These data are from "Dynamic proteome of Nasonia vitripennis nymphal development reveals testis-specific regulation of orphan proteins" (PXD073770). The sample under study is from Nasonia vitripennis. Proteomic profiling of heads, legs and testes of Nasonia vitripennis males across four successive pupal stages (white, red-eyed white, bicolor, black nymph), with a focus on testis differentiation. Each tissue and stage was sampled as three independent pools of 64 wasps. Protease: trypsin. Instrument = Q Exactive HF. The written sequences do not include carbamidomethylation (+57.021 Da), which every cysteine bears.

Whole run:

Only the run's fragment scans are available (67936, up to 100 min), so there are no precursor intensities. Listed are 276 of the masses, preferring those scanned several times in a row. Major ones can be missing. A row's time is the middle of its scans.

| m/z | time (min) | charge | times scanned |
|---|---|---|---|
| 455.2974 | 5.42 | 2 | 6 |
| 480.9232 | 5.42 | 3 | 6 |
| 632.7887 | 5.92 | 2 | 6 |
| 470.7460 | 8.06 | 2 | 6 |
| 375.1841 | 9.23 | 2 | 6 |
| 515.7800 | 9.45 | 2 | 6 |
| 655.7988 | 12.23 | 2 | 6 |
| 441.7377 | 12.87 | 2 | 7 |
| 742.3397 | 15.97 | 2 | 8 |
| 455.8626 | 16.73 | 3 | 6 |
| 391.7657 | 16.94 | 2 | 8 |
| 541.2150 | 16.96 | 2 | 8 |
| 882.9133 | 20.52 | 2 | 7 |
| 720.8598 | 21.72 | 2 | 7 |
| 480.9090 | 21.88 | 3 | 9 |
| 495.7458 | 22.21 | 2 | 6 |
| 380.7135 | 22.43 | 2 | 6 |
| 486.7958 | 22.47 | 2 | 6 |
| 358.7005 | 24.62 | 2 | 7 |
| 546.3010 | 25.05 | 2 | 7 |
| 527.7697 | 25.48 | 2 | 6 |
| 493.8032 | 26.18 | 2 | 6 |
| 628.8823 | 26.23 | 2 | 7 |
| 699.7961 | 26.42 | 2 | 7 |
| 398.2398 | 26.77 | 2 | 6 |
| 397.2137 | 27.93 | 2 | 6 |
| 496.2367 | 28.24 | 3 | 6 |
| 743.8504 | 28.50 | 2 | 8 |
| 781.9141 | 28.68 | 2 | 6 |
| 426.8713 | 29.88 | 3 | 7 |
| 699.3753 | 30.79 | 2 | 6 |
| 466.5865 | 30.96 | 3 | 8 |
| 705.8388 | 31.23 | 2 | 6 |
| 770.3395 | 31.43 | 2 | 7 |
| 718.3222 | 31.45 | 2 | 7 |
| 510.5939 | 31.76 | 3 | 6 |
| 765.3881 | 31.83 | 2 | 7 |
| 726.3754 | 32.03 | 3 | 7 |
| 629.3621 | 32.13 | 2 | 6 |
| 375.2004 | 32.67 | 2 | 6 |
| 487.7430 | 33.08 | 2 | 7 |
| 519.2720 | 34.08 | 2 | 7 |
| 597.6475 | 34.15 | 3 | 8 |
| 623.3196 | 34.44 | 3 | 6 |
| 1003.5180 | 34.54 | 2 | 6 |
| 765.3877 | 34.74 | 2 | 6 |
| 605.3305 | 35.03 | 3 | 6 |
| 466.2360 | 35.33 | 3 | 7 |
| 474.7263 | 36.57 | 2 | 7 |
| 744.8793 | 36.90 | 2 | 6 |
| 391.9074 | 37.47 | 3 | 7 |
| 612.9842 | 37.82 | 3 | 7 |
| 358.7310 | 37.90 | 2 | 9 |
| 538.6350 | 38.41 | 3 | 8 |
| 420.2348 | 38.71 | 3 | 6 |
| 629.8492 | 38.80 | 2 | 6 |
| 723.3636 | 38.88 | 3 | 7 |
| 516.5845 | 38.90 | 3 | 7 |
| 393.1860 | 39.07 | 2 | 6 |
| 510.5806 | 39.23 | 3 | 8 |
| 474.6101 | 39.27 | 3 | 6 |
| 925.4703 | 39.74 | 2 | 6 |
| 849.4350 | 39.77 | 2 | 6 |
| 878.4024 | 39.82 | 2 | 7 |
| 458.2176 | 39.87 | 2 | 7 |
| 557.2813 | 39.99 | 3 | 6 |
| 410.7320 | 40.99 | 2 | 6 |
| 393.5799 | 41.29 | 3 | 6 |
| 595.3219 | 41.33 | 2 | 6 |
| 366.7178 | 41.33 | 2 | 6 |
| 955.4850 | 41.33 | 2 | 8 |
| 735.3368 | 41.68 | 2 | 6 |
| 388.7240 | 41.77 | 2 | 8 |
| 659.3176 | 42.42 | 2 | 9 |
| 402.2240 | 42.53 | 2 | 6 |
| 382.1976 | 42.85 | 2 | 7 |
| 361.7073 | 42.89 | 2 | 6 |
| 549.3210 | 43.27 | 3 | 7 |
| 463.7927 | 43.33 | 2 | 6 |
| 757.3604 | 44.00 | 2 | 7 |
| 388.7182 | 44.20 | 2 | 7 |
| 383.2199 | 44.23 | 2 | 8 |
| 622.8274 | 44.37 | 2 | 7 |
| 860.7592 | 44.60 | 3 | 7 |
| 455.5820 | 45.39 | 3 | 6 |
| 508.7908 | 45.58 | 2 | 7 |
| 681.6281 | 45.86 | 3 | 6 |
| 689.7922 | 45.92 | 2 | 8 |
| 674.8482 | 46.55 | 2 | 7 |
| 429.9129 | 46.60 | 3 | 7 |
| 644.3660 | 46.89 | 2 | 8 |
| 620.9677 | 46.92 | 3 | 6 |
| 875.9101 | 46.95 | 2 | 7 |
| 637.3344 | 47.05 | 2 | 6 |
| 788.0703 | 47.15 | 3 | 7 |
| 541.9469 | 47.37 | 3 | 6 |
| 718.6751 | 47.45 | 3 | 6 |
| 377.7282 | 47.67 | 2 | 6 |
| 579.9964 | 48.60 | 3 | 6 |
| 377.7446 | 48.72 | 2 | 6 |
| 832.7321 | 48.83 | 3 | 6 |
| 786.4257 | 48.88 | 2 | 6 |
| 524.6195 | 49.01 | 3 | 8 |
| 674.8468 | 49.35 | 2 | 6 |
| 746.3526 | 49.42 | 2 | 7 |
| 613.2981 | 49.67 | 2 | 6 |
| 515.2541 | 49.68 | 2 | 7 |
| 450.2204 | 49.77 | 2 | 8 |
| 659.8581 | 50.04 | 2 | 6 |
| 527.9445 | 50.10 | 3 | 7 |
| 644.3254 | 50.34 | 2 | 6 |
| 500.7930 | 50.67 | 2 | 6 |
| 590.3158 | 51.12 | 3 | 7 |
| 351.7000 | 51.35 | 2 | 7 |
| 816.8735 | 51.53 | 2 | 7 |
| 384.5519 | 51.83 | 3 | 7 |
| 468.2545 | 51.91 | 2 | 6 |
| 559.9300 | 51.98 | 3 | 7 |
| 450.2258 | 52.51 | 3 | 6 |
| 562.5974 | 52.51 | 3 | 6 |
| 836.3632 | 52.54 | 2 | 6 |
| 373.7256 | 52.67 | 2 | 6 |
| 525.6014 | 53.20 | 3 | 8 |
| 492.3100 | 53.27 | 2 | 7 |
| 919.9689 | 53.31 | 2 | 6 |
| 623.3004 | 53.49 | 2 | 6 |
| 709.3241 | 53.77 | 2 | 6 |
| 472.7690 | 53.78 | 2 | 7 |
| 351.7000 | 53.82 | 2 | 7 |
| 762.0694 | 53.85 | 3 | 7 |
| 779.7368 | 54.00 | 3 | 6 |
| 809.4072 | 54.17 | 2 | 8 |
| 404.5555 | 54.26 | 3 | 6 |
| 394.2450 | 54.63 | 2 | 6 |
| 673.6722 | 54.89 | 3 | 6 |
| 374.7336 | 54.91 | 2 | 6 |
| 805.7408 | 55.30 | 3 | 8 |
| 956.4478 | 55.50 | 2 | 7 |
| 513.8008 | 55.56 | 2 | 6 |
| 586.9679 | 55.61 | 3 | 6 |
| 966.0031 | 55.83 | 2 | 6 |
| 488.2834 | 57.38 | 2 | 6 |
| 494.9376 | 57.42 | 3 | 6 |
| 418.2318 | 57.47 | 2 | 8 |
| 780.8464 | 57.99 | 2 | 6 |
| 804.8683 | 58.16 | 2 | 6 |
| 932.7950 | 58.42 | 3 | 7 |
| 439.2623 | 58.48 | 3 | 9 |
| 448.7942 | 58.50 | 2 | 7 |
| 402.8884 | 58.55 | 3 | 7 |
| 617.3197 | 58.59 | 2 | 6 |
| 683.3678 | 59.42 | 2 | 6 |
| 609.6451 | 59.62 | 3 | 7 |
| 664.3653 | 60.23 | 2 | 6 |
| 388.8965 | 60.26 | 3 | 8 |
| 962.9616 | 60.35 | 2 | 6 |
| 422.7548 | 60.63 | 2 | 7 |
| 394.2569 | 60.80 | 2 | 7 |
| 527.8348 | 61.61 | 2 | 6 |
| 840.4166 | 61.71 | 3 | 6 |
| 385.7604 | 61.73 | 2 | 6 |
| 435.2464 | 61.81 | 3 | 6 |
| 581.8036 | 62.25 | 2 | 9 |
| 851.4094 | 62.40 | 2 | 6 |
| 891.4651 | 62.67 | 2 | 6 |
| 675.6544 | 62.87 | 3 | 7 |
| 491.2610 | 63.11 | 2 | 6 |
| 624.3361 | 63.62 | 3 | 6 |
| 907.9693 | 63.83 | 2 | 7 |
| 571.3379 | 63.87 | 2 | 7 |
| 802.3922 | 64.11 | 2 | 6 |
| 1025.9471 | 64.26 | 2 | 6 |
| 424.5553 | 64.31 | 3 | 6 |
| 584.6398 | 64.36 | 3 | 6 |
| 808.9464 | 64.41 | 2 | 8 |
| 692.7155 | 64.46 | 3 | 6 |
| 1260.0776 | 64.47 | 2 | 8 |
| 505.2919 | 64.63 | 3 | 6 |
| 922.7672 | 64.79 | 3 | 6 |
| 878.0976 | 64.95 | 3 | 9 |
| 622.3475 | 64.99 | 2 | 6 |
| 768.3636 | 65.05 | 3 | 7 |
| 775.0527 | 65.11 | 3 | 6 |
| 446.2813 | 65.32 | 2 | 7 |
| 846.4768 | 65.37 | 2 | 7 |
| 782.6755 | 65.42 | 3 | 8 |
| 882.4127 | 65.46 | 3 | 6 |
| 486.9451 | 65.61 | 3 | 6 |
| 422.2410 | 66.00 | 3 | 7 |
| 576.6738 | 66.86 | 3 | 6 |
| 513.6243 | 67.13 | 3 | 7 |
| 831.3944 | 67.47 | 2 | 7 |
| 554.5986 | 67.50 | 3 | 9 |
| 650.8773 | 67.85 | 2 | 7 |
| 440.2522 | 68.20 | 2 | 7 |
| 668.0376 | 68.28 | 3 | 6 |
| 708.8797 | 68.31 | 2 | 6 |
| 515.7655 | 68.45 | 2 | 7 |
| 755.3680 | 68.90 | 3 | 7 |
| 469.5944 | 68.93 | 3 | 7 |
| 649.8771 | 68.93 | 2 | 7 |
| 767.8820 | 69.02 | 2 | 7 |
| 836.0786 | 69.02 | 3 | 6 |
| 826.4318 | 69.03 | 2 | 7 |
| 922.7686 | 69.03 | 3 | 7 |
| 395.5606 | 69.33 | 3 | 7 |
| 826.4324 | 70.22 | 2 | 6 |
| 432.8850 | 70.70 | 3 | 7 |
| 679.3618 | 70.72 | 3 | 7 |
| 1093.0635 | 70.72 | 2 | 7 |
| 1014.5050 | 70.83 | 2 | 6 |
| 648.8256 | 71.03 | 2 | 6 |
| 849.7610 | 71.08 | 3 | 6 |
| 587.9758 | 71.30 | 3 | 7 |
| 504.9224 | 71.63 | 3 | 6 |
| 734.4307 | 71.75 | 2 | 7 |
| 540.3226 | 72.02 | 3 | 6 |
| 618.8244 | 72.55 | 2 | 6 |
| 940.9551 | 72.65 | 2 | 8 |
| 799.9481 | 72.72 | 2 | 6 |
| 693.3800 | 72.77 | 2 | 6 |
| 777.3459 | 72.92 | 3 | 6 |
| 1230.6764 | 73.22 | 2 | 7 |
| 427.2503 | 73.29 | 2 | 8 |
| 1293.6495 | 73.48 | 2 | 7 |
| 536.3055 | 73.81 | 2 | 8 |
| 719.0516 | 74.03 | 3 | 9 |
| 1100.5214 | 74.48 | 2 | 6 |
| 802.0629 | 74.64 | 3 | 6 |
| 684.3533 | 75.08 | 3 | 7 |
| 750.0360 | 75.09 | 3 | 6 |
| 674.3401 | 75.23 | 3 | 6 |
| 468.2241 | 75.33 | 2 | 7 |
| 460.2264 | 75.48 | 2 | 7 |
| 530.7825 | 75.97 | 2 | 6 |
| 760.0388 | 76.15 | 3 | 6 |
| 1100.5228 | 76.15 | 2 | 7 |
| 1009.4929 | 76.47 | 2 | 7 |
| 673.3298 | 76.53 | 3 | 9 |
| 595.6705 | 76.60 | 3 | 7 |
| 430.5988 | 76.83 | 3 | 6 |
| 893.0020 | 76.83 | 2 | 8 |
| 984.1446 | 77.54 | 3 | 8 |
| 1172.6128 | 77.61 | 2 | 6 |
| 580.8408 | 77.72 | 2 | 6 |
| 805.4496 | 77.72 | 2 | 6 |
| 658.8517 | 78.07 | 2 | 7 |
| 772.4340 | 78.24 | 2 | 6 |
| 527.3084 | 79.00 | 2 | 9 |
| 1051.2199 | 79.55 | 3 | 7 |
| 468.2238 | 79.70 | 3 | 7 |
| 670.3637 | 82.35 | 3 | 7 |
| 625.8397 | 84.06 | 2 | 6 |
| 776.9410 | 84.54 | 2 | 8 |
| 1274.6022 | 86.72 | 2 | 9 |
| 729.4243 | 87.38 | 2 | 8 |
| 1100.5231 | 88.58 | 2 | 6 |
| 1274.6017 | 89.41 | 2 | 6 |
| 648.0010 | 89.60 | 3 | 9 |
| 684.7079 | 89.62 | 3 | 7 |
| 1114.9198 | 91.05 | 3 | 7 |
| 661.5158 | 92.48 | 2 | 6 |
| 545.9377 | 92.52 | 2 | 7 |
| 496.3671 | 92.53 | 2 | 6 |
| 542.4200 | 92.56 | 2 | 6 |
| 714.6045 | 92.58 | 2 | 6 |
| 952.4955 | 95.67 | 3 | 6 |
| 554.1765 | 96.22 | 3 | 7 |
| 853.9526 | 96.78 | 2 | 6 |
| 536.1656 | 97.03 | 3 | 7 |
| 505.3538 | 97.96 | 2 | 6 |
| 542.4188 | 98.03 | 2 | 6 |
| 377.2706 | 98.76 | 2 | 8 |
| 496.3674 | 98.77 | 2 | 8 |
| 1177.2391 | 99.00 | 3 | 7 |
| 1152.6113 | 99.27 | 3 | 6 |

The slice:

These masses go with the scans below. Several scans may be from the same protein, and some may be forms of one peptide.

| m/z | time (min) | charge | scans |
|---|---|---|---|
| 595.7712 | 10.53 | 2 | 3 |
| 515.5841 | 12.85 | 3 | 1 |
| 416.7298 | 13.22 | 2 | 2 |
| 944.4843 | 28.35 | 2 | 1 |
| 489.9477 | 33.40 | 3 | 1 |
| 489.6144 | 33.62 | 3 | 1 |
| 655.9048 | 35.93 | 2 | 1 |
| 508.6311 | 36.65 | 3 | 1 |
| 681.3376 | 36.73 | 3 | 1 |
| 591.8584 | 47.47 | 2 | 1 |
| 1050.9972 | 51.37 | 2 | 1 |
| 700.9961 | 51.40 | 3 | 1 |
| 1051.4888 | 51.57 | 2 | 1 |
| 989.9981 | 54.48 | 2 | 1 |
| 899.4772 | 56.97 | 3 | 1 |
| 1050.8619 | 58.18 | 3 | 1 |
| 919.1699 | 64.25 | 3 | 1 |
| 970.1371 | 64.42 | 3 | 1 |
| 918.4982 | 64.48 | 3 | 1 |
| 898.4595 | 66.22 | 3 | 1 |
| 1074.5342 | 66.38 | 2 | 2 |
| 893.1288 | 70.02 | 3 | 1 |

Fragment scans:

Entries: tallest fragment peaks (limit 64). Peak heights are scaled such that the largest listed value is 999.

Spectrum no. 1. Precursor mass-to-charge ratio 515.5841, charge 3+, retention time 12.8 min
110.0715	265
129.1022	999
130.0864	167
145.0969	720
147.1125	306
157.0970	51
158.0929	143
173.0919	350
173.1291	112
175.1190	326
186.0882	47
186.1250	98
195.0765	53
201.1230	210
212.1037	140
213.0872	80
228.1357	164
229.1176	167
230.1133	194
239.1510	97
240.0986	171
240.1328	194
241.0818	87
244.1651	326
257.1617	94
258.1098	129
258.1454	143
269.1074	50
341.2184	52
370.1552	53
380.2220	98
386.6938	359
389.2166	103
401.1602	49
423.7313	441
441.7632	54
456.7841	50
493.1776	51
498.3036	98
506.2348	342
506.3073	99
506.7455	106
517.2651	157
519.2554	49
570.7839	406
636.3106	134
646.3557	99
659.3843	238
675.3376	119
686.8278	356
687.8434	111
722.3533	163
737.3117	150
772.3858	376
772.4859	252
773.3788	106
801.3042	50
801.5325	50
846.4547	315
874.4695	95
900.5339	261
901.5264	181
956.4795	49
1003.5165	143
Matched peaks:
147.11 → y1 +K
389.22 → y3 +NQ
646.36 → y5 +EK
380.22 → y6^2 +L
874.47 → y7 +D
1003.52 → y8 +E
570.78 → y9^2 +H
636.31 → y10^2 +M
686.83 → y11^2 +T
722.35 → y12^2 +A
173.09 → b2 +TA
129.10 → y1-18
130.09 → y1-17
257.16 → y2-18
258.15 → y2-17
145.10 → a2
370.16 → internal TMH
110.07 → imm(H)
Likeliest peptide: TATMHEDLEKNQK
Match confidence: 0.99
From: Moesin/ezrin/radixin homolog 1 (A0A7M7G4M0)

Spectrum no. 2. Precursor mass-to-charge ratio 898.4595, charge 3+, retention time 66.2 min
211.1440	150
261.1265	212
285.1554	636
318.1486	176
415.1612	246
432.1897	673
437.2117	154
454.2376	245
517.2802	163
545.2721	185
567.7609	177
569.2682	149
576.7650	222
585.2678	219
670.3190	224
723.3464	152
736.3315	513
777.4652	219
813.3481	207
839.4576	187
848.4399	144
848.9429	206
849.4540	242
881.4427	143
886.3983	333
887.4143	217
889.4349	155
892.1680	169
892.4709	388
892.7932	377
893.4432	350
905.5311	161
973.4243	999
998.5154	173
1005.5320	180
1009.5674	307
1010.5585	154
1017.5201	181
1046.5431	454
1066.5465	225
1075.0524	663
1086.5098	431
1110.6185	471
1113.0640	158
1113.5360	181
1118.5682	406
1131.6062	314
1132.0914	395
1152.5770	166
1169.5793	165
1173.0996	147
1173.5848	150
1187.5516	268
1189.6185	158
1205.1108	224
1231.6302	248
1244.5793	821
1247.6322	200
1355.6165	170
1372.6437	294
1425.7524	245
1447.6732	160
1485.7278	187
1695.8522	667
Matched peaks:
569.27 → y4
670.32 → y5 +T
886.40 → y7 +SE
973.42 → y8 +S
1086.51 → y9 +L
1187.55 → y10 +T
1244.58 → y11 +G
1372.64 → y12 +Q
1485.73 → y13 +L
1695.85 → y15 +PL
848.44 → y15^2
1046.54 → y19^2
1075.05 → y20^2 +G
1131.61 → y21^2 +L
1205.11 → y22^2 +M(+15.99)
285.16 → b3 +NGL
432.19 → b4 +M(+15.99)
545.27 → b5 +L
998.52 → b10
1355.62 → y12-17
1066.55 → y20-17^2
415.16 → b4-17
585.27 → b6-17
517.28 → a5
892.47 → precursor-18^3
892.79 → precursor-17^3
211.14 → internal PL
261.13 → internal LM(+15.99)
318.15 → internal GLM(+15.99)
848.94 → y15^2 isotope
Likeliest peptide: NGLM(+15.99)LGPNGKPLLQGTLSSETCYVK
Match confidence: 0.99
From: Moesin/ezrin/radixin homolog 1 (A0A7M7G4M0)

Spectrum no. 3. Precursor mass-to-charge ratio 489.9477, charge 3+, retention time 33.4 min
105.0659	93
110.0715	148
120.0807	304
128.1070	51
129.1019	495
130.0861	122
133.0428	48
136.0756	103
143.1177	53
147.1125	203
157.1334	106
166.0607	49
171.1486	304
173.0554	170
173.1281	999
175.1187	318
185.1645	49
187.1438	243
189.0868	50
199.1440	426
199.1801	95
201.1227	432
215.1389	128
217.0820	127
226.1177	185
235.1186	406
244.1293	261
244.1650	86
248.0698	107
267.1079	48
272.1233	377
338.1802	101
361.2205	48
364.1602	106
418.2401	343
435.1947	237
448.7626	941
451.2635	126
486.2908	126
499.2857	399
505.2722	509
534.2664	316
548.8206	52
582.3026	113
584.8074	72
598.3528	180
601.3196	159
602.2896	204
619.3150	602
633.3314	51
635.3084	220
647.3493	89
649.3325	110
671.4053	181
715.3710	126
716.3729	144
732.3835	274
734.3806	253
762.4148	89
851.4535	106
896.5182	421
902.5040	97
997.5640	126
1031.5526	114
Matched peaks:
147.11 → y1 +K
486.29 → y4 +PLE
671.41 → y6 +GK
896.52 → y8 +PQ
448.76 → y8^2
997.56 → y9 +T
499.29 → y9^2
548.82 → y10^2 +V
598.35 → y11^2 +V
173.06 → b2 +DG
272.12 → b3 +V
129.10 → y1-18
130.09 → y1-17
244.13 → a3
Likeliest peptide: DGVVVTPQGKPLEK with an M+1 precursor
Match confidence: 0.99
From: Moesin/ezrin/radixin homolog 1 (A0A7M7G4M0)

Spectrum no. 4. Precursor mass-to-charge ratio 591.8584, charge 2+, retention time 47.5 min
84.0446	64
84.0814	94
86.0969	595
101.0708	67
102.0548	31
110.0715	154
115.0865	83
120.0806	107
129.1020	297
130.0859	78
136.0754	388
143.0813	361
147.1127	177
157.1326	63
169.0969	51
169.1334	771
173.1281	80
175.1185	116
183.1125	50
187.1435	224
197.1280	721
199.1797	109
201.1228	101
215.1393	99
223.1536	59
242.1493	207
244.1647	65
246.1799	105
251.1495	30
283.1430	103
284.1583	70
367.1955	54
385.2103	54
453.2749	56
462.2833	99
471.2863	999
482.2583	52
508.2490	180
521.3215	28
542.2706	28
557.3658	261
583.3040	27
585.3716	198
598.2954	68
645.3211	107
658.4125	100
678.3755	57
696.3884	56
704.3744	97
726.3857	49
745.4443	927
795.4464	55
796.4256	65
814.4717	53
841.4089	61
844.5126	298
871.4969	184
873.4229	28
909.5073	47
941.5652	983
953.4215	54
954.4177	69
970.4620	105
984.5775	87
Matched peaks:
147.11 → y1 +K
246.18 → y2 +V
557.37 → y5 +PTI
658.41 → y6 +T
745.44 → y7 +S
844.51 → y8 +V
941.57 → y9 +P
471.29 → y9^2
143.08 → b2 +AA
242.15 → b3 +V
129.10 → y1-18
130.09 → y1-17
462.28 → y9-18^2
115.09 → a2
169.13 → internal VP-28
187.14 → internal TI-28
197.13 → internal VP
215.14 → internal TI
284.16 → internal PVS
385.21 → internal PVST
482.26 → internal PVSTP
583.30 → internal PVSTPT
84.08 → imm(K-17)
86.10 → imm(L/I)
Likeliest peptide: AAVPVSTPTIVK
Match confidence: 0.99
From: Moesin/ezrin/radixin homolog 1 (A0A7M7G4M0)

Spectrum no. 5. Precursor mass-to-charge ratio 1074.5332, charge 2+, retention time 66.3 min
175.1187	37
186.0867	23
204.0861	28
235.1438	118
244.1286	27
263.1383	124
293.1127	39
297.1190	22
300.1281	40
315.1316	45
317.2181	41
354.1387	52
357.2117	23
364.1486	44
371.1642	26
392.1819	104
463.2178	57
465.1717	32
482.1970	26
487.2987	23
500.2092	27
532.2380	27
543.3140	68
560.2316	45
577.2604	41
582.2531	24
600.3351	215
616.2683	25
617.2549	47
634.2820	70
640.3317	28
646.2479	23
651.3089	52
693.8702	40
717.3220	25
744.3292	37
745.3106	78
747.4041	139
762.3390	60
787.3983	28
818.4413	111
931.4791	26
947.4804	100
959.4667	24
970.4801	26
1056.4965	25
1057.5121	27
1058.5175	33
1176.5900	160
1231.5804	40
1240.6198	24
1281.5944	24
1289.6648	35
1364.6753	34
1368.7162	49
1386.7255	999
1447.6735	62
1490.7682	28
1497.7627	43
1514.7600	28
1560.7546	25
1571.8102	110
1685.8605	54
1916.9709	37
Matched peaks:
317.22 → y3 +GLK
543.31 → y5 +PE
600.34 → y6 +G
747.40 → y7 +F
818.44 → y8 +A
947.48 → y9 +E
1176.59 → y11 +TQ
1289.66 → y12 +L
1386.73 → y13 +P
693.87 → y13^2
1571.81 → y15 +GQ
1685.86 → y16 +N
263.14 → b2 +VY
392.18 → b3 +E
463.22 → b4 +A
577.26 → b5 +N
634.28 → b6 +G
762.34 → b7 +Q
1058.52 → y10-17
1368.72 → y13-18
1497.76 → y14-17
560.23 → b5-17
616.27 → b6-18
617.25 → b6-17
744.33 → b7-18
745.31 → b7-17
1056.50 → b10-17
235.14 → a2
186.09 → internal AN
293.11 → internal YE
297.12 → internal EAN-18
300.13 → internal NGQ
315.13 → internal EAN
364.15 → internal YEA
371.16 → internal ANGQ
640.33 → internal PLTQEA
Likeliest peptide: VYEANGQPLTQEAFGPEGLK
Match confidence: 0.99
From: Moesin/ezrin/radixin homolog 1 (A0A7M7G4M0)

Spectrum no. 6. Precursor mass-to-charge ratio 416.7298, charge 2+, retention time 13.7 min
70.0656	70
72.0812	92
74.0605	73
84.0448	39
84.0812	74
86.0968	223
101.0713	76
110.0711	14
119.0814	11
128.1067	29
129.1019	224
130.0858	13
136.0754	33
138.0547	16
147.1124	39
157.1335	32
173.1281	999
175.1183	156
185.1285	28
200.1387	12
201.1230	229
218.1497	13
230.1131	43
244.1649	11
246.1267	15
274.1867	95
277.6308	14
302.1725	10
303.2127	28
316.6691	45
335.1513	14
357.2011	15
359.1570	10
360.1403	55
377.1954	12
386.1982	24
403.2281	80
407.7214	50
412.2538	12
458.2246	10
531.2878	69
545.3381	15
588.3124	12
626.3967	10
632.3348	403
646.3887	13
Matched peaks:
175.12 → y1 +R
274.19 → y2 +V
403.23 → y3 +E
531.29 → y4 +Q
632.33 → y5 +T
316.67 → y5^2
201.12 → b2 +TV
302.17 → b3 +T
386.20 → y3-17
357.20 → y6-18^2
74.06 → a1
173.13 → a2
407.72 → precursor-18^2
230.11 → internal TQ
359.16 → internal TQE
458.22 → internal VTQE
72.08 → imm(V)
84.04 → imm(E-18)
101.07 → imm(Q)
Likeliest peptide: TVTQEVR
Match confidence: 0.99
From: Moesin/ezrin/radixin homolog 1 (A0A7M7G4M0)

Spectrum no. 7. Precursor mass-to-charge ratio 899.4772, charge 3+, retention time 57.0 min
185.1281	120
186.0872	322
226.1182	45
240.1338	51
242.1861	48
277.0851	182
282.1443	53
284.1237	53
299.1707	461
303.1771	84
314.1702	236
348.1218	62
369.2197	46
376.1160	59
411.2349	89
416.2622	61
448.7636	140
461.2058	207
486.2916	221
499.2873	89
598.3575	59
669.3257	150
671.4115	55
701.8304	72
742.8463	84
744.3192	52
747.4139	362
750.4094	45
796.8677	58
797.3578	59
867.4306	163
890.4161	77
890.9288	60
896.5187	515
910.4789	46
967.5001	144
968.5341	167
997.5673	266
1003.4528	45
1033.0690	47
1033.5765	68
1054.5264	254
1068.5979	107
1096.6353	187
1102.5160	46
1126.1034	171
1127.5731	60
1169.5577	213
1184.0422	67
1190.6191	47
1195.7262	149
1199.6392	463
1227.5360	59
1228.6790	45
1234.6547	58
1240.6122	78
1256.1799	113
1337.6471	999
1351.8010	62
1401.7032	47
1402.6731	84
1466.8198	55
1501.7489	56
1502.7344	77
Matched peaks:
486.29 → y4
671.41 → y6 +GK
896.52 → y8 +PQ
448.76 → y8^2
997.57 → y9 +T
499.29 → y9^2
1096.64 → y10 +V
598.36 → y11^2 +V
1351.80 → y13 +GV
1466.82 → y14 +D
968.53 → y19^2
1033.07 → y20^2 +E
1068.60 → y21^2 +A
1126.10 → y22^2 +D
1199.64 → y23^2 +F
1256.18 → y24^2 +I
186.09 → b2 +NA
299.17 → b3 +I
1003.45 → b10
1102.52 → b11 +V
1402.67 → b14 +KDG
701.83 → b14^2
1501.75 → b15 +V
1190.62 → y23-18^2
282.14 → b3-17
744.32 → b7-17
742.85 → b15-17^2
226.12 → internal PQ
411.23 → internal PQGK
1033.58 → y20^2 isotope
Likeliest peptide: NAIFDAEGNAVKDGVVVTPQGKPLEK
Match confidence: 0.99
From: Moesin/ezrin/radixin homolog 1 (A0A7M7G4M0)
Likely interfering peptide: LAEM(+15.99)PADSGYPAYLGAR (2+, m/z 899.43): b2 185.13, y3 303.18, b3 314.17, y4 416.26, b4 461.21, y7 747.41, y8 910.48, y9 967.50, y10 1054.53, y11 1169.56, y13 1337.65

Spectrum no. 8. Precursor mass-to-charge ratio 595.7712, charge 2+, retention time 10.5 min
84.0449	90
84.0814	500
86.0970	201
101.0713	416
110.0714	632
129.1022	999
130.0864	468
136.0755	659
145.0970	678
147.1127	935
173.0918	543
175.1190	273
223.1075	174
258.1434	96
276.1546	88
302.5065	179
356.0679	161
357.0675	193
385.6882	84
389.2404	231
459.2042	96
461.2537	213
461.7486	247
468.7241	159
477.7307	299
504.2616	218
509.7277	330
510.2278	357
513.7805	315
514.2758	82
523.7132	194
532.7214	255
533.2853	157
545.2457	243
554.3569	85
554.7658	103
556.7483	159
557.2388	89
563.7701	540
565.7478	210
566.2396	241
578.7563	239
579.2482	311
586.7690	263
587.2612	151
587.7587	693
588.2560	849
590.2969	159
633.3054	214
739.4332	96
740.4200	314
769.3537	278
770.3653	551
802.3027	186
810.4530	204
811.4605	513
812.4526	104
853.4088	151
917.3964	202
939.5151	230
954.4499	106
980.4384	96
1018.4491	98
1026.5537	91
Compared with scan 1, the neutral mass is about 354.20 Da lighter. Shared peaks include that scan's b2 and y1. Shifted by that mass, divided by the ion's charge: that scan's y10^2 to 459.20 (y7^2 here), y11^2 to 509.73 (y8^2 here), y12^2 to 545.25 (y9^2 here).
Matched peaks:
147.11 → y1 +K
276.15 → y2 +E
389.24 → y3 +L
504.26 → y4 +D
633.31 → y5 +E
770.37 → y6 +H
385.69 → y6^2
917.40 → y7 +M(+15.99)
459.20 → y7^2
1018.45 → y8 +T
509.73 → y8^2
545.25 → y9^2 +A
173.09 → b2 +TA
802.30 → b7
129.10 → y1-18
130.09 → y1-17
258.14 → y2-18
853.41 → y7-64
954.45 → y8-64
477.73 → y8-64^2
145.10 → a2
563.77 → precursor-64^2
586.77 → precursor-18^2
587.26 → precursor-17^2
84.04 → imm(E-18)
84.08 → imm(K-17)
86.10 → imm(L/I)
110.07 → imm(H)
510.23 → y8^2 isotope
Likeliest peptide: TATM(+15.99)HEDLEK
Match confidence: 0.99
From: Moesin/ezrin/radixin homolog 1 (A0A7M7G4M0)

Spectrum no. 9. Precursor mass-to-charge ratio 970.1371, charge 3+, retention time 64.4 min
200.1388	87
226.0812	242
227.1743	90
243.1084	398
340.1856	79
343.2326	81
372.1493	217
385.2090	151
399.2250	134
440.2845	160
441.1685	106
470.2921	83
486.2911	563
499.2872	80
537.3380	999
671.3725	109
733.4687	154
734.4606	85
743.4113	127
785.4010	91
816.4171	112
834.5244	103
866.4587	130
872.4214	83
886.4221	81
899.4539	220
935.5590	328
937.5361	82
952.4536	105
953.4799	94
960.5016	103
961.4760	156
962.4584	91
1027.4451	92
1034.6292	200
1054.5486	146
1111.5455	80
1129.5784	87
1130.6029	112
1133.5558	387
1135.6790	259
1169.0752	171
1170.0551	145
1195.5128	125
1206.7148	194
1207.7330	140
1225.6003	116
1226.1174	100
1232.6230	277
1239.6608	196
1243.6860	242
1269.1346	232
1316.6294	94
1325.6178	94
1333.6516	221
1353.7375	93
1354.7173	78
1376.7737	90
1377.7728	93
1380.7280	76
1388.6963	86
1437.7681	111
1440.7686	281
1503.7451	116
Matched peaks:
486.29 → y4
671.37 → y6 +GQ
785.40 → y7 +N
899.45 → y8 +N
1133.56 → y10 +YA
1232.62 → y11 +V
1388.70 → y13 +GV
1503.75 → y14 +D
816.42 → y15^2 +K
1111.55 → y21^2
1169.08 → y22^2 +D
1225.60 → y23^2 +I
1269.13 → y24^2 +S
1333.65 → y25^2 +E
243.11 → b2 +NQ
372.15 → b3 +E
953.48 → y9-17
226.08 → b2-17
441.17 → b4-18
340.19 → internal PLE
Likeliest peptide: NQESIDDSGAFIKDGVVYANNGQPLEK
Match confidence: 0.99
From: Moesin/ezrin/radixin homolog 1 (A0A7M7G4M0)
Likely interfering peptide: IIGDVSM(+15.99)ATVTTPVPPPVK (2+, m/z 969.54): b2 227.17, y3 343.23, b4 399.23, y4 440.28, y5 537.34, y9 935.56, y13 1353.74, y14 1440.77

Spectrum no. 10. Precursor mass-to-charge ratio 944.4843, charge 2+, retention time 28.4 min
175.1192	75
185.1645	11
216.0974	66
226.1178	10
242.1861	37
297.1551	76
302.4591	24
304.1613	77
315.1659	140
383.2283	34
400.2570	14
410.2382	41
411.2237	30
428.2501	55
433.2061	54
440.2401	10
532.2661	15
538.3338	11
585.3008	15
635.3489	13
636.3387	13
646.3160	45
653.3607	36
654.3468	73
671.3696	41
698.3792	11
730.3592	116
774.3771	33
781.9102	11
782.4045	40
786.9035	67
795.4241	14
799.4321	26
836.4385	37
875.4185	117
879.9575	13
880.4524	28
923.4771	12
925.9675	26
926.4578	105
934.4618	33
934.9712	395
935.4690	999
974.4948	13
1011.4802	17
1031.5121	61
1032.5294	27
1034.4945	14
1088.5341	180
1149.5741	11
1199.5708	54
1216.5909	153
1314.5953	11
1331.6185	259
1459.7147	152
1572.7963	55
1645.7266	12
Matched peaks:
175.12 → y1 +R
304.16 → y2 +E
433.21 → y3 +E
646.32 → y5 +NV
774.38 → y6 +Q
875.42 → y7 +T
974.49 → y8 +V
1031.51 → y9 +G
1088.53 → y10 +G
1216.59 → y11 +Q
1331.62 → y12 +D
1459.71 → y13 +K
730.36 → y13^2
1572.80 → y14 +I
786.90 → y14^2
836.44 → y15^2 +V
879.96 → y16^2 +S
216.10 → b2 +QS
315.17 → b3 +V
428.25 → b4 +I
671.37 → b6 +KD
799.43 → b7 +Q
1199.57 → y11-17
1314.60 → y12-17
297.16 → b3-18
410.24 → b4-18
411.22 → b4-17
538.33 → b5-18
653.36 → b6-18
654.35 → b6-17
782.40 → b7-17
400.26 → a4
934.97 → precursor-18^2
935.47 → precursor-17^2
242.19 → internal IK
880.45 → y16^2 isotope
Likeliest peptide: QSVIKDQGGVTQNVEER with an M+1 precursor
Match confidence: 0.99
From: Moesin/ezrin/radixin homolog 1 (A0A7M7G4M0)

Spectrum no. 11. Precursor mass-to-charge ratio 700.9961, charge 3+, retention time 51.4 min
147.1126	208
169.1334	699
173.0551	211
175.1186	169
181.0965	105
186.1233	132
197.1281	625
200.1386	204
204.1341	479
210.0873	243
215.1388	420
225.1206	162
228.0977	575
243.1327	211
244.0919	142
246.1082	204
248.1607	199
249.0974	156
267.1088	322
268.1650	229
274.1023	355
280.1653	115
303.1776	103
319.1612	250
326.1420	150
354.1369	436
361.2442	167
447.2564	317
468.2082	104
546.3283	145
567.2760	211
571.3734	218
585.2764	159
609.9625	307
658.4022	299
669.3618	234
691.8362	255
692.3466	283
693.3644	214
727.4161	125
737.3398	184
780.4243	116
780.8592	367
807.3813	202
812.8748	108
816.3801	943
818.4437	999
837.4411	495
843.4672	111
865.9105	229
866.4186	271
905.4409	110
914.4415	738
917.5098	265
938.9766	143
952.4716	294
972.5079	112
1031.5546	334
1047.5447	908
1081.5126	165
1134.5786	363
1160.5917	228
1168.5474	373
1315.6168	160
Matched peaks:
147.11 → y1 +K
204.13 → y2 +G
319.16 → y3 +D
447.26 → y4 +K
546.33 → y5 +V
780.42 → y7 +SF
837.44 → y8 +G
952.47 → y9 +D
1081.51 → y10 +E
1168.55 → y11 +S
1315.62 → y12 +F
737.34 → y14^2 +GT
780.86 → y15^2 +S
816.38 → y16^2 +A
865.91 → y17^2 +V
914.44 → y18^2 +P
609.96 → y18^3
173.06 → b2 +DG
274.10 → b3 +T
186.12 → y2-18
807.38 → y16-18^2
905.44 → y18-18^2
246.11 → a3
268.17 → internal PVA
866.42 → y17^2 isotope
Likeliest peptide: DGTPVASGTFSEDGSFVKDGK
Match confidence: 0.99
From: Moesin/ezrin/radixin homolog 1 (A0A7M7G4M0)
Likely interfering peptide: ELENVCSPIITK (2+, m/z 701.87): b2 243.13, y2 248.16, y3 361.24, y7 818.44, y8 917.51, y9 1031.55, y10 1160.59

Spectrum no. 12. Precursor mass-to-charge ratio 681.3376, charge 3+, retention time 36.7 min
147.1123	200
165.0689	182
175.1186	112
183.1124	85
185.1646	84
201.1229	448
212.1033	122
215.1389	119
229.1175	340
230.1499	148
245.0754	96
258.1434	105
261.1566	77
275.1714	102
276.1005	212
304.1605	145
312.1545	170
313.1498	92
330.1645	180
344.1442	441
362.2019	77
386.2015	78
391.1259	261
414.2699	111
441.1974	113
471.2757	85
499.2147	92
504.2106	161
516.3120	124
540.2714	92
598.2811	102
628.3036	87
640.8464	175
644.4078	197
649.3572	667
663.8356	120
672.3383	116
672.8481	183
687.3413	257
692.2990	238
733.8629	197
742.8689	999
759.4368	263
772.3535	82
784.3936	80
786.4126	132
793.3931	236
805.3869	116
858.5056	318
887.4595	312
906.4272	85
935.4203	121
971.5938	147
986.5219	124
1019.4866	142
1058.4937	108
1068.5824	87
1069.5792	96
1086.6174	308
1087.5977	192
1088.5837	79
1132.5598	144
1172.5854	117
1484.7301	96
Matched peaks:
147.11 → y1 +K
261.16 → y2 +N
362.20 → y3 +T
687.34 → y6 +STH
786.41 → y7 +V
887.46 → y8 +T
986.52 → y9 +V
1172.59 → y11 +GE
1484.73 → y15
742.87 → y15^2
793.39 → y16^2 +T
229.12 → b2 +VE
344.14 → b3 +D
733.86 → y15-18^2
784.39 → y16-18^2
540.27 → b5-18
201.12 → a2
212.10 → internal PGG
312.15 → internal DLT-18
313.15 → internal TPGG
330.16 → internal DLT
499.21 → internal PGGTGE
Likeliest peptide: VEDLTPGGTGEVTVSTHTNK
Match confidence: 0.99
From: Moesin/ezrin/radixin homolog 1 (A0A7M7G4M0)
Likely interfering peptide: M(+15.99)QDLVDKLQQK (2+, m/z 681.36): y2 275.17, b2 276.10, b3 391.13, b4 504.21, y4 516.31, y5 644.41, y6 759.44, y7 858.51, y9 1086.62

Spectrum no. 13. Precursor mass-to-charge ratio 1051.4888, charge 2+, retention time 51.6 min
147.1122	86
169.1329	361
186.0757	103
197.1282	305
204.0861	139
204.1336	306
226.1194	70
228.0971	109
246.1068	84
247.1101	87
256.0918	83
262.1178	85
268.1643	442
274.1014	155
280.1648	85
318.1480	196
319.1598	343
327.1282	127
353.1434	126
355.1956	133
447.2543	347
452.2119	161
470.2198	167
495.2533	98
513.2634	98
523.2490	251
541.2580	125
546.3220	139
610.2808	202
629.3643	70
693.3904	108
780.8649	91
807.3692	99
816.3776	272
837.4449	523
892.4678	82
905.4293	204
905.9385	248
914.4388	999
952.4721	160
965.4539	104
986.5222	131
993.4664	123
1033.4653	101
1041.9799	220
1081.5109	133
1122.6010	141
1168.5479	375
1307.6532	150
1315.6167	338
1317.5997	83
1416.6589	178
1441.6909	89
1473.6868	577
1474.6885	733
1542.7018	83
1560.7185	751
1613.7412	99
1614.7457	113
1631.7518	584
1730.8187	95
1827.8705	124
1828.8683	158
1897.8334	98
Matched peaks:
147.11 → y1 +K
204.13 → y2 +G
319.16 → y3 +D
447.25 → y4 +K
546.32 → y5 +V
693.39 → y6 +F
837.44 → y8 +GS
952.47 → y9 +D
1081.51 → y10 +E
1168.55 → y11 +S
1315.62 → y12 +F
1416.66 → y13 +T
1473.69 → y14 +G
1560.72 → y15 +S
780.86 → y15^2
1631.75 → y16 +A
816.38 → y16^2
1730.82 → y17 +V
1827.87 → y18 +P
914.44 → y18^2
993.47 → y20^2 +GT
274.10 → b3 +DGT
470.22 → b5 +PV
541.26 → b6 +A
1897.83 → b19
1542.70 → y15-18
1613.74 → y16-18
807.37 → y16-18^2
905.43 → y18-18^2
256.09 → b3-18
353.14 → b4-18
452.21 → b5-18
523.25 → b6-18
610.28 → b7-18
246.11 → a3
513.26 → a6
1041.98 → precursor-18^2
169.13 → internal PV-28
197.13 → internal PV
268.16 → internal PVA
355.20 → internal GTPV
905.94 → y18-18^2 isotope
1474.69 → y14 isotope
1614.75 → y16-18 isotope
1828.87 → y18 isotope
Likeliest peptide: DGTPVASGTFSEDGSFVKDGK with an M+1 precursor
Match confidence: 0.99
From: Moesin/ezrin/radixin homolog 1 (A0A7M7G4M0)

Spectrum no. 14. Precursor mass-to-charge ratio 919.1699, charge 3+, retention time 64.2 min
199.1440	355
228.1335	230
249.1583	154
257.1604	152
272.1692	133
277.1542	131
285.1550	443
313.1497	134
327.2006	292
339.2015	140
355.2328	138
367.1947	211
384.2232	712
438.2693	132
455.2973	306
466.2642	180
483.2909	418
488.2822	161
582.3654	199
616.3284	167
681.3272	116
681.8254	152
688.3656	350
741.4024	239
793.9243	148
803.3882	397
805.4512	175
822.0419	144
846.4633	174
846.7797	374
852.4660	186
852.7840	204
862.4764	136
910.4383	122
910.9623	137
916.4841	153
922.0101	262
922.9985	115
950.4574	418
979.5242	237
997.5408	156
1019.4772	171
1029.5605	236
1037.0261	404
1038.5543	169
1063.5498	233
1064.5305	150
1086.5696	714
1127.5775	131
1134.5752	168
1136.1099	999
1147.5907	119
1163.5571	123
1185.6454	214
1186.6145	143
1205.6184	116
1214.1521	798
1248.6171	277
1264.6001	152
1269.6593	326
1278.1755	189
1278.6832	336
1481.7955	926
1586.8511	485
Matched peaks:
488.28 → y5
688.37 → y7 +AE
803.39 → y8 +D
950.46 → y9 +F
1063.55 → y10 +I
1134.58 → y11 +A
1248.62 → y12 +N
1586.85 → y15 +PLK
793.92 → y15^2
922.01 → y18^2 +AGK
979.52 → y19^2 +D
1037.03 → y20^2 +D
1086.57 → y21^2 +V
1136.11 → y22^2 +V
1185.65 → y23^2 +V
1214.15 → y24^2 +G
1278.18 → y25^2 +Q
199.14 → b2 +VV
327.20 → b3 +Q
384.22 → b4 +G
483.29 → b5 +V
582.37 → b6 +V
1127.58 → y22-17^2
1205.62 → y24-17^2
1269.66 → y25-17^2
367.19 → b4-17
466.26 → b5-17
455.30 → a5
228.13 → internal VQ
257.16 → internal AGK
285.16 → internal VQG
355.23 → internal GVVV
1278.68 → y25^2 isotope
Likeliest peptide: VVQGVVVDDAGKPLKNAIFDAEGNAVK with an M+2 precursor
Match confidence: 0.99
From: Moesin/ezrin/radixin homolog 1 (A0A7M7G4M0)

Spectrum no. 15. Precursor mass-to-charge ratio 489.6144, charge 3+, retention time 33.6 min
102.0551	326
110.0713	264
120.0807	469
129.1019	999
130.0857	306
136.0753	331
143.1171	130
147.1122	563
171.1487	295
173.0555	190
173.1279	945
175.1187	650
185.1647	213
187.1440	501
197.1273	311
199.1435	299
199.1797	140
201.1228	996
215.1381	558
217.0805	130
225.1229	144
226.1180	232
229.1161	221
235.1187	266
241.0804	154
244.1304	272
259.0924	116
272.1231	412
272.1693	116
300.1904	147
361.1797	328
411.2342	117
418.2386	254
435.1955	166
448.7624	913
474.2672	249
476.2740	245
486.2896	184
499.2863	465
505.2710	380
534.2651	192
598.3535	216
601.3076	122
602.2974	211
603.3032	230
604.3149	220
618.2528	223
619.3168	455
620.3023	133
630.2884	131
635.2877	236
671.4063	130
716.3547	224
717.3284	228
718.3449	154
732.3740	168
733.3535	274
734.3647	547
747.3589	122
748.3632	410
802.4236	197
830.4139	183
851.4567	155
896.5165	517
Relative to scan 7, this peptide measures about 1229.59 Da lighter. Recurring here: scan 7's y4, y6, y8, y8^2, y9^2 and y11^2.
Matched peaks:
147.11 → y1 +K
486.29 → y4 +PLE
671.41 → y6 +GK
896.52 → y8 +PQ
448.76 → y8^2
499.29 → y9^2 +T
598.35 → y11^2 +VV
173.06 → b2 +DG
272.12 → b3 +V
129.10 → y1-18
130.09 → y1-17
244.13 → a3
300.19 → internal VVT
411.23 → internal PQGK
102.06 → imm(E)
Likeliest peptide: DGVVVTPQGKPLEK
Match confidence: 0.99
From: Moesin/ezrin/radixin homolog 1 (A0A7M7G4M0)

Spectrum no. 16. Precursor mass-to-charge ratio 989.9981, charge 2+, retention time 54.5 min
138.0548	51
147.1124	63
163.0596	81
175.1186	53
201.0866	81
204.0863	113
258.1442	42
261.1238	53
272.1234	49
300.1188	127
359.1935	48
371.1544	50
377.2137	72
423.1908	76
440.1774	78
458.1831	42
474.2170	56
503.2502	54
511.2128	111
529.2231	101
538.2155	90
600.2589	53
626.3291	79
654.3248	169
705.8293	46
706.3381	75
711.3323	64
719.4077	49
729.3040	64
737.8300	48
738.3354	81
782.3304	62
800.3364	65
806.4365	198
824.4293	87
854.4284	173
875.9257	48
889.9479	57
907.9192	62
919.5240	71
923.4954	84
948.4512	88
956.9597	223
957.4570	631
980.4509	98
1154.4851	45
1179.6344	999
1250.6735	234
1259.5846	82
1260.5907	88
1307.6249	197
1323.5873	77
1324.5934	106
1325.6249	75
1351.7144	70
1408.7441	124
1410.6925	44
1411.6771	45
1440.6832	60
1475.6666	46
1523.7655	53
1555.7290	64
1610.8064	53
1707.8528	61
Matched peaks:
175.12 → y1 +R
377.21 → y3 +TT
719.41 → y7
806.44 → y8 +S
919.52 → y9 +I
1179.63 → y11 +PY
1250.67 → y12 +A
1351.71 → y13 +T
1408.74 → y14 +G
1523.77 → y15 +D
1610.81 → y16 +S
1707.85 → y17 +P
854.43 → y17^2
889.95 → y18^2 +A
201.09 → b2 +AE
272.12 → b3 +A
729.30 → b8
800.34 → b9 +A
782.33 → b9-18
300.12 → internal PSD
371.15 → internal APSD
529.22 → internal PSDGTA
Likeliest peptide: AEAPSDGTAPYISATAVTTR
Match confidence: 0.90
From: Moesin/ezrin/radixin homolog 1 (A0A7M7G4M0)

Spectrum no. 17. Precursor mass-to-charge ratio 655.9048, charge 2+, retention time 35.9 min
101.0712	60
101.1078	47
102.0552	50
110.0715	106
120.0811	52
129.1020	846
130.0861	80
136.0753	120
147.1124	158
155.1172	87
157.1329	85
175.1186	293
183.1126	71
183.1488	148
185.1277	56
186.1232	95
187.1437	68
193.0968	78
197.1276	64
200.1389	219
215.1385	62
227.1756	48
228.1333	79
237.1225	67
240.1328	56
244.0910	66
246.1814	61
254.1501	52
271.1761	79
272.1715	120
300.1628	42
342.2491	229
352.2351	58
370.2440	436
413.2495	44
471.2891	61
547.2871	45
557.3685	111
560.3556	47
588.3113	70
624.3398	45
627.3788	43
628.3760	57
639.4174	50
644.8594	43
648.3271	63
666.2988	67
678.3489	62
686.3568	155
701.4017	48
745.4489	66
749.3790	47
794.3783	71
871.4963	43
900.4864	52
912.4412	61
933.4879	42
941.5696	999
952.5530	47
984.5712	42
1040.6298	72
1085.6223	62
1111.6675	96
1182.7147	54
Against scan 4, this peptide measures about 128.09 Da heavier. The peaks in common include that scan's y1, y2, y5, y7, y9 and y9^2. Shifted by that mass: that scan's b2 to 271.18 (b3 here), b3 to 370.24 (b4 here).
Matched peaks:
147.11 → y1 +K
246.18 → y2 +V
557.37 → y5 +PTI
745.45 → y7 +ST
941.57 → y9 +PV
471.29 → y9^2
1040.63 → y10 +V
1111.67 → y11 +A
1182.71 → y12 +A
200.14 → b2 +KA
271.18 → b3 +A
370.24 → b4 +V
952.55 → b10
129.10 → y1-18
130.09 → y1-17
183.11 → b2-17
254.15 → b3-17
352.24 → b4-18
101.11 → a1
342.25 → a4
Likeliest peptide: KAAVPVSTPTIVK
Match confidence: 0.99
From: Moesin/ezrin/radixin homolog 1 (A0A7M7G4M0)

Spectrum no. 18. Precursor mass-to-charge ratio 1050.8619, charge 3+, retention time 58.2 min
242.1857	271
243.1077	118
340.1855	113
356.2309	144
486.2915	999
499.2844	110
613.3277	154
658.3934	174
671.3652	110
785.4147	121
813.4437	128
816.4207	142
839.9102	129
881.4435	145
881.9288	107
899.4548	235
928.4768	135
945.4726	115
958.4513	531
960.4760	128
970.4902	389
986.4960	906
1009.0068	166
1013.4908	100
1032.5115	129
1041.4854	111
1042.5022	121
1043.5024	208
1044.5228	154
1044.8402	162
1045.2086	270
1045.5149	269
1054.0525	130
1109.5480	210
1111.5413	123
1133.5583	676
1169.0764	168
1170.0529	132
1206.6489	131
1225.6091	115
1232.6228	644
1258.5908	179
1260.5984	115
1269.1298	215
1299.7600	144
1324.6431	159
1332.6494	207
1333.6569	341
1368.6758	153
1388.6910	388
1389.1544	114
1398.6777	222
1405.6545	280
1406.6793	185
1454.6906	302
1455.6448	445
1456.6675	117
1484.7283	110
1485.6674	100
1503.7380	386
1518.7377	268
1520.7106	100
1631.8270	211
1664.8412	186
Matched peaks:
486.29 → y4
671.37 → y6 +GQ
785.41 → y7 +N
899.45 → y8 +N
970.49 → y9 +A
1133.56 → y10 +Y
1232.62 → y11 +V
1388.69 → y13 +GV
1503.74 → y14 +D
1631.83 → y15 +K
816.42 → y15^2
1054.05 → y20^2
1111.54 → y21^2 +D
1169.08 → y22^2 +D
1225.61 → y23^2 +I
1269.13 → y24^2 +S
1333.66 → y25^2 +E
1454.69 → y27^2 +NQ
242.19 → b2 +LK
356.23 → b3 +N
613.33 → b5 +QE
813.44 → b7 +SI
928.48 → b8 +D
1043.50 → b9 +D
1258.59 → b12 +SGA
1405.65 → b13 +F
1518.74 → b14 +I
881.44 → b16^2 +KD
1009.01 → b19^2 +GVV
1332.65 → b25^2
1045.51 → y20-17^2
1260.60 → y24-17^2
1324.64 → y25-18^2
1389.15 → y26-17^2
1044.52 → precursor-18^3
1044.84 → precursor-17^3
243.11 → internal NQ
340.19 → internal PLE
Likeliest peptide: LKNQESIDDSGAFIKDGVVYANNGQPLEK with an M+1 precursor
Match confidence: 0.99
From: Moesin/ezrin/radixin homolog 1 (A0A7M7G4M0)

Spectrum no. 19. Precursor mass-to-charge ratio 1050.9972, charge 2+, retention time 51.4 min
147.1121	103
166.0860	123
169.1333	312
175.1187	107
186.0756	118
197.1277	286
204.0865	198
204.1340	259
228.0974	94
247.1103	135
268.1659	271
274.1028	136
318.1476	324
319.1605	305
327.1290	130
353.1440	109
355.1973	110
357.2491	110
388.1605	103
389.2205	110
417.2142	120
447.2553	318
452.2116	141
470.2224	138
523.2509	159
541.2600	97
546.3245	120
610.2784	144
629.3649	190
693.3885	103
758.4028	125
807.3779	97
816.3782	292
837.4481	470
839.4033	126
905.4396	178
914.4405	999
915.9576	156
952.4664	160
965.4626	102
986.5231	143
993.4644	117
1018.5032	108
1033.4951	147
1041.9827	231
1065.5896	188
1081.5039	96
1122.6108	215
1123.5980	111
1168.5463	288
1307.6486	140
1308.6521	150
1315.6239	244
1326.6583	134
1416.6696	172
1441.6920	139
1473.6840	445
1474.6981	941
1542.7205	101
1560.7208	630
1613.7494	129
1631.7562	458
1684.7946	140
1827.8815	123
Same neutral mass as scan 11, at another charge and at about the same time. The peaks in common include scan 11's y5, y8, y9, y10, y11, y12, y16^2 and y18^2.
Matched peaks:
147.11 → y1 +K
204.13 → y2 +G
319.16 → y3 +D
447.26 → y4 +K
546.32 → y5 +V
693.39 → y6 +F
837.45 → y8 +GS
952.47 → y9 +D
1081.50 → y10 +E
1168.55 → y11 +S
1315.62 → y12 +F
1416.67 → y13 +T
1473.68 → y14 +G
1560.72 → y15 +S
1631.76 → y16 +A
816.38 → y16^2
1827.88 → y18 +PV
914.44 → y18^2
993.46 → y20^2 +GT
274.10 → b3 +DGT
470.22 → b5 +PV
541.26 → b6 +A
1542.72 → y15-18
1613.75 → y16-18
807.38 → y16-18^2
905.44 → y18-18^2
353.14 → b4-18
452.21 → b5-18
523.25 → b6-18
610.28 → b7-18
1041.98 → precursor-18^2
169.13 → internal PV-28
197.13 → internal PV
268.17 → internal PVA
355.20 → internal GTPV
Likeliest peptide: DGTPVASGTFSEDGSFVKDGK
Match confidence: 0.90
From: Moesin/ezrin/radixin homolog 1 (A0A7M7G4M0)

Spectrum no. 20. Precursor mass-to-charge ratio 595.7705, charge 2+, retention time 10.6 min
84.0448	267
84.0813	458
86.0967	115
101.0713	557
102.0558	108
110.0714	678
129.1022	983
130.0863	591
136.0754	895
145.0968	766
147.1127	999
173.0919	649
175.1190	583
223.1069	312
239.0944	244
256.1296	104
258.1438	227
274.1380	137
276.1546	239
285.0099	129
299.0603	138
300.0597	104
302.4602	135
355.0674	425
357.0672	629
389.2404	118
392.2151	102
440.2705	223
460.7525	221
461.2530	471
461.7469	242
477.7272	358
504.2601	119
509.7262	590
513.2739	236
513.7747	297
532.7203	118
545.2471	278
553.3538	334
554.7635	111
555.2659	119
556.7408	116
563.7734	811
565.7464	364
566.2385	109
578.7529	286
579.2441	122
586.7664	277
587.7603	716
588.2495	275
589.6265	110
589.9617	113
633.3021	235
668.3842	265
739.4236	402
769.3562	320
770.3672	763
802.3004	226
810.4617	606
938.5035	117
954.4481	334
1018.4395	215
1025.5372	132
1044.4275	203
Same precursor as scan 8 and at about the same time. Recurring here: scan 8's y2, y3, y4, y5, y6, y8, y8^2 and y9^2.
Matched peaks:
147.11 → y1 +K
276.15 → y2 +E
389.24 → y3 +L
504.26 → y4 +D
633.30 → y5 +E
770.37 → y6 +H
1018.44 → y8 +TM(+15.99)
509.73 → y8^2
545.25 → y9^2 +A
173.09 → b2 +TA
274.14 → b3 +T
802.30 → b7
1044.43 → b9 +LE
129.10 → y1-18
130.09 → y1-17
258.14 → y2-18
954.45 → y8-64
477.73 → y8-64^2
256.13 → b3-18
145.10 → a2
563.77 → precursor-64^2
586.77 → precursor-18^2
84.04 → imm(E-18)
84.08 → imm(K-17)
86.10 → imm(L/I)
102.06 → imm(E)
110.07 → imm(H)
Likeliest peptide: TATM(+15.99)HEDLEK
Match confidence: 0.99
From: Moesin/ezrin/radixin homolog 1 (A0A7M7G4M0)
Likely interfering peptide: YSQAADLHKR (2+, m/z 594.81): y1 175.12, y3 440.27, y4 553.35, y5 668.38, y6 739.42

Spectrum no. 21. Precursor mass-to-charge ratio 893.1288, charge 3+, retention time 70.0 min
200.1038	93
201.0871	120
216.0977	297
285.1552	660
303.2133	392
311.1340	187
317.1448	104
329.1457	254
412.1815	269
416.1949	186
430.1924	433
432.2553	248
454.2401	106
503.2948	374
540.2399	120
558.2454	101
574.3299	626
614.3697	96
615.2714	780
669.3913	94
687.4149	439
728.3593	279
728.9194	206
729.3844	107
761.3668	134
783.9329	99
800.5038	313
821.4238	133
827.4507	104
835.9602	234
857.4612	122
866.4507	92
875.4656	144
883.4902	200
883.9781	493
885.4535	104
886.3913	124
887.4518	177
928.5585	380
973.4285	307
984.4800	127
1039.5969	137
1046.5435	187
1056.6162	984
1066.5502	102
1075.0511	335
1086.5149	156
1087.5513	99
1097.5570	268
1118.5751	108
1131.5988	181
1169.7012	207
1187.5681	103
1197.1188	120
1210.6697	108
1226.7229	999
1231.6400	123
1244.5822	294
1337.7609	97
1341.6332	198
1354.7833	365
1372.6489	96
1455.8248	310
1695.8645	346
Relative to scan 2, the neutral mass is about 15.99 Da lighter. The peaks in common include that scan's y9, y10, y11, y12, y15, y19^2, y20^2 and y21^2. Moved by the same mass, divided by the ion's charge: that scan's b4 to 416.19, y22^2 to 1197.12.
Matched peaks:
886.39 → y7
973.43 → y8 +S
1086.51 → y9 +L
1187.57 → y10 +T
1244.58 → y11 +G
1372.65 → y12 +Q
1695.86 → y15 +PLL
1046.54 → y19^2
1075.05 → y20^2 +G
1131.60 → y21^2 +L
1197.12 → y22^2 +M
285.16 → b3 +NGL
416.19 → b4 +M
1066.55 → y20-17^2
887.45 → precursor-17^3
Likeliest peptide: NGLMLGPNGKPLLQGTLSSETCYVK
Match confidence: 0.90
From: Moesin/ezrin/radixin homolog 1 (A0A7M7G4M0)

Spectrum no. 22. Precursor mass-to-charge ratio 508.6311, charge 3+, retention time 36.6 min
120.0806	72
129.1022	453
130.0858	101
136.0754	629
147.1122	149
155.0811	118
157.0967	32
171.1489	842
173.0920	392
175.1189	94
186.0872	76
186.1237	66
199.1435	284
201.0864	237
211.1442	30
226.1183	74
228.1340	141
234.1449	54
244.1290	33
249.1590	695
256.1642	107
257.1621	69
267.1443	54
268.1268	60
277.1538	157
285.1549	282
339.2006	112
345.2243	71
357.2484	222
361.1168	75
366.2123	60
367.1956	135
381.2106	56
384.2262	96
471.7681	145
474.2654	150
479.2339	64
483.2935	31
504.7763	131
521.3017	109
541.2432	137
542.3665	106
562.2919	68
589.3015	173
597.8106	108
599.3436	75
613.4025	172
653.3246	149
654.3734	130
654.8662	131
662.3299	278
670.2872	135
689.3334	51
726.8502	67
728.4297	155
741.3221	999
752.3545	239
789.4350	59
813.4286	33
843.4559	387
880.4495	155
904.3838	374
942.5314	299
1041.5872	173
Matched peaks:
147.11 → y1 +K
357.25 → y3 +PL
542.37 → y5 +GK
613.40 → y6 +A
728.43 → y7 +D
843.46 → y8 +D
942.53 → y9 +V
471.77 → y9^2
1041.59 → y10 +V
521.30 → y10^2
599.34 → y12^2 +GV
199.14 → b2 +VV
384.23 → b4 +QG
483.29 → b5 +V
129.10 → y1-18
130.09 → y1-17
654.37 → y13-18^2
654.87 → y13-17^2
366.21 → b4-18
367.20 → b4-17
171.15 → a2
256.16 → internal GVV
257.16 → internal AGK
285.15 → internal VQG
Likeliest peptide: VVQGVVVDDAGKPLK
Match confidence: 0.99
From: Moesin/ezrin/radixin homolog 1 (A0A7M7G4M0)
Likely interfering peptide: LYAECFSK (2+, m/z 509.24): y2 234.14, b2 277.15, y3 381.21, y4 541.24, y5 670.29, y6 741.32, y7 904.38

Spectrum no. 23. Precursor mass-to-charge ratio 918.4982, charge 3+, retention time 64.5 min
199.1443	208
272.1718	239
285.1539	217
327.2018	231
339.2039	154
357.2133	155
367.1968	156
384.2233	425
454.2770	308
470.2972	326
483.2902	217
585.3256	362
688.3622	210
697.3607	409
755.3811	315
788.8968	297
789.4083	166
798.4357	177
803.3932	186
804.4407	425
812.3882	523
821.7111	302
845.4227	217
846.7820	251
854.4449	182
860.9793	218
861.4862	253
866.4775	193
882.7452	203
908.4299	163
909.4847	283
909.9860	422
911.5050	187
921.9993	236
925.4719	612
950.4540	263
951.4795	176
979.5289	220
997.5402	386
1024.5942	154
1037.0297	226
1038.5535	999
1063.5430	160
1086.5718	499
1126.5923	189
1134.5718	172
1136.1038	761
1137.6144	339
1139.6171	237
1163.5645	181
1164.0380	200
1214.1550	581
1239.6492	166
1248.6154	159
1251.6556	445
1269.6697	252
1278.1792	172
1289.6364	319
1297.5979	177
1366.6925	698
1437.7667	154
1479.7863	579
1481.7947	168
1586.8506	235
Relative to scan 22, this peptide measures about 1229.60 Da heavier. Shared peaks include scan 22's b2, b4 and b5. Shifted by that mass, divided by the ion's charge: scan 22's y3 to 1586.85 (y15 here), y9^2 to 1086.57 (y21^2 here), y10^2 to 1136.10 (y22^2 here), y12^2 to 1214.16 (y24^2 here).
Matched peaks:
688.36 → y7
803.39 → y8 +D
950.45 → y9 +F
1063.54 → y10 +I
1134.57 → y11 +A
1248.62 → y12 +N
1586.85 → y15 +PLK
922.00 → y18^2 +AGK
979.53 → y19^2 +D
1037.03 → y20^2 +D
1086.57 → y21^2 +V
1136.10 → y22^2 +V
1214.16 → y24^2 +GV
1278.18 → y25^2 +Q
199.14 → b2 +VV
327.20 → b3 +Q
384.22 → b4 +G
483.29 → b5 +V
1269.67 → y25-17^2
367.20 → b4-17
285.15 → internal VQG
Likeliest peptide: VVQGVVVDDAGKPLKNAIFDAEGNAVK
Match confidence: 0.99
From: Moesin/ezrin/radixin homolog 1 (A0A7M7G4M0)

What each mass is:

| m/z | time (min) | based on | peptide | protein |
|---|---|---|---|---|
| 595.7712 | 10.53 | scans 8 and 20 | TATM(+15.99)HEDLEK | Moesin/ezrin/radixin homolog 1 (A0A7M7G4M0) |
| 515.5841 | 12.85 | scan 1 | TATMHEDLEKNQK | Moesin/ezrin/radixin homolog 1 (A0A7M7G4M0) |
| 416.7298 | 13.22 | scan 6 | TVTQEVR | Moesin/ezrin/radixin homolog 1 (A0A7M7G4M0) |
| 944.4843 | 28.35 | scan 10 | QSVIKDQGGVTQNVEER with an M+1 precursor | Moesin/ezrin/radixin homolog 1 (A0A7M7G4M0) |
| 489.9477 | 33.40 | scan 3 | DGVVVTPQGKPLEK with an M+1 precursor | Moesin/ezrin/radixin homolog 1 (A0A7M7G4M0) |
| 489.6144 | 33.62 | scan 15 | DGVVVTPQGKPLEK | Moesin/ezrin/radixin homolog 1 (A0A7M7G4M0) |
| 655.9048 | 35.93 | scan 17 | KAAVPVSTPTIVK | Moesin/ezrin/radixin homolog 1 (A0A7M7G4M0) |
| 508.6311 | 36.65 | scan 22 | VVQGVVVDDAGKPLK | Moesin/ezrin/radixin homolog 1 (A0A7M7G4M0) |
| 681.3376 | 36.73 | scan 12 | VEDLTPGGTGEVTVSTHTNK | Moesin/ezrin/radixin homolog 1 (A0A7M7G4M0) |
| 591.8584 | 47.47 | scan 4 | AAVPVSTPTIVK | Moesin/ezrin/radixin homolog 1 (A0A7M7G4M0) |
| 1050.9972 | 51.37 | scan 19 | DGTPVASGTFSEDGSFVKDGK | Moesin/ezrin/radixin homolog 1 (A0A7M7G4M0) |
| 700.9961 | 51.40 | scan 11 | DGTPVASGTFSEDGSFVKDGK | Moesin/ezrin/radixin homolog 1 (A0A7M7G4M0) |
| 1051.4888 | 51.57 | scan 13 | DGTPVASGTFSEDGSFVKDGK with an M+1 precursor | Moesin/ezrin/radixin homolog 1 (A0A7M7G4M0) |
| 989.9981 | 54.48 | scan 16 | AEAPSDGTAPYISATAVTTR | Moesin/ezrin/radixin homolog 1 (A0A7M7G4M0) |
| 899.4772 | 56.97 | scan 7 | NAIFDAEGNAVKDGVVVTPQGKPLEK | Moesin/ezrin/radixin homolog 1 (A0A7M7G4M0) |
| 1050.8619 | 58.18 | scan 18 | LKNQESIDDSGAFIKDGVVYANNGQPLEK with an M+1 precursor | Moesin/ezrin/radixin homolog 1 (A0A7M7G4M0) |
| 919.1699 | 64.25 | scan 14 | VVQGVVVDDAGKPLKNAIFDAEGNAVK with an M+2 precursor | Moesin/ezrin/radixin homolog 1 (A0A7M7G4M0) |
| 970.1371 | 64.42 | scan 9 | NQESIDDSGAFIKDGVVYANNGQPLEK | Moesin/ezrin/radixin homolog 1 (A0A7M7G4M0) |
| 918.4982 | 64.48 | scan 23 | VVQGVVVDDAGKPLKNAIFDAEGNAVK | Moesin/ezrin/radixin homolog 1 (A0A7M7G4M0) |
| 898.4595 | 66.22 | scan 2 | NGLM(+15.99)LGPNGKPLLQGTLSSETCYVK | Moesin/ezrin/radixin homolog 1 (A0A7M7G4M0) |
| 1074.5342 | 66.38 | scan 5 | VYEANGQPLTQEAFGPEGLK | Moesin/ezrin/radixin homolog 1 (A0A7M7G4M0) |
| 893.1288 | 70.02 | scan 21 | NGLMLGPNGKPLLQGTLSSETCYVK | Moesin/ezrin/radixin homolog 1 (A0A7M7G4M0) |

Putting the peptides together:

- Scans 1, 2, 3, 4, 5, 6, 7, 8, 9, 10, 11, 12, 13, 14, 15, 16, 17, 18, 19, 20, 21, 22 and 23: 17 peptides of Moesin/ezrin/radixin homolog 1 (A0A7M7G4M0). These scans cover residues 1494-1518, 1522-1582, 1601-1621, 1629-1657, 1679-1691, 1696-1765 and 1789-1795 of its 1969 residues.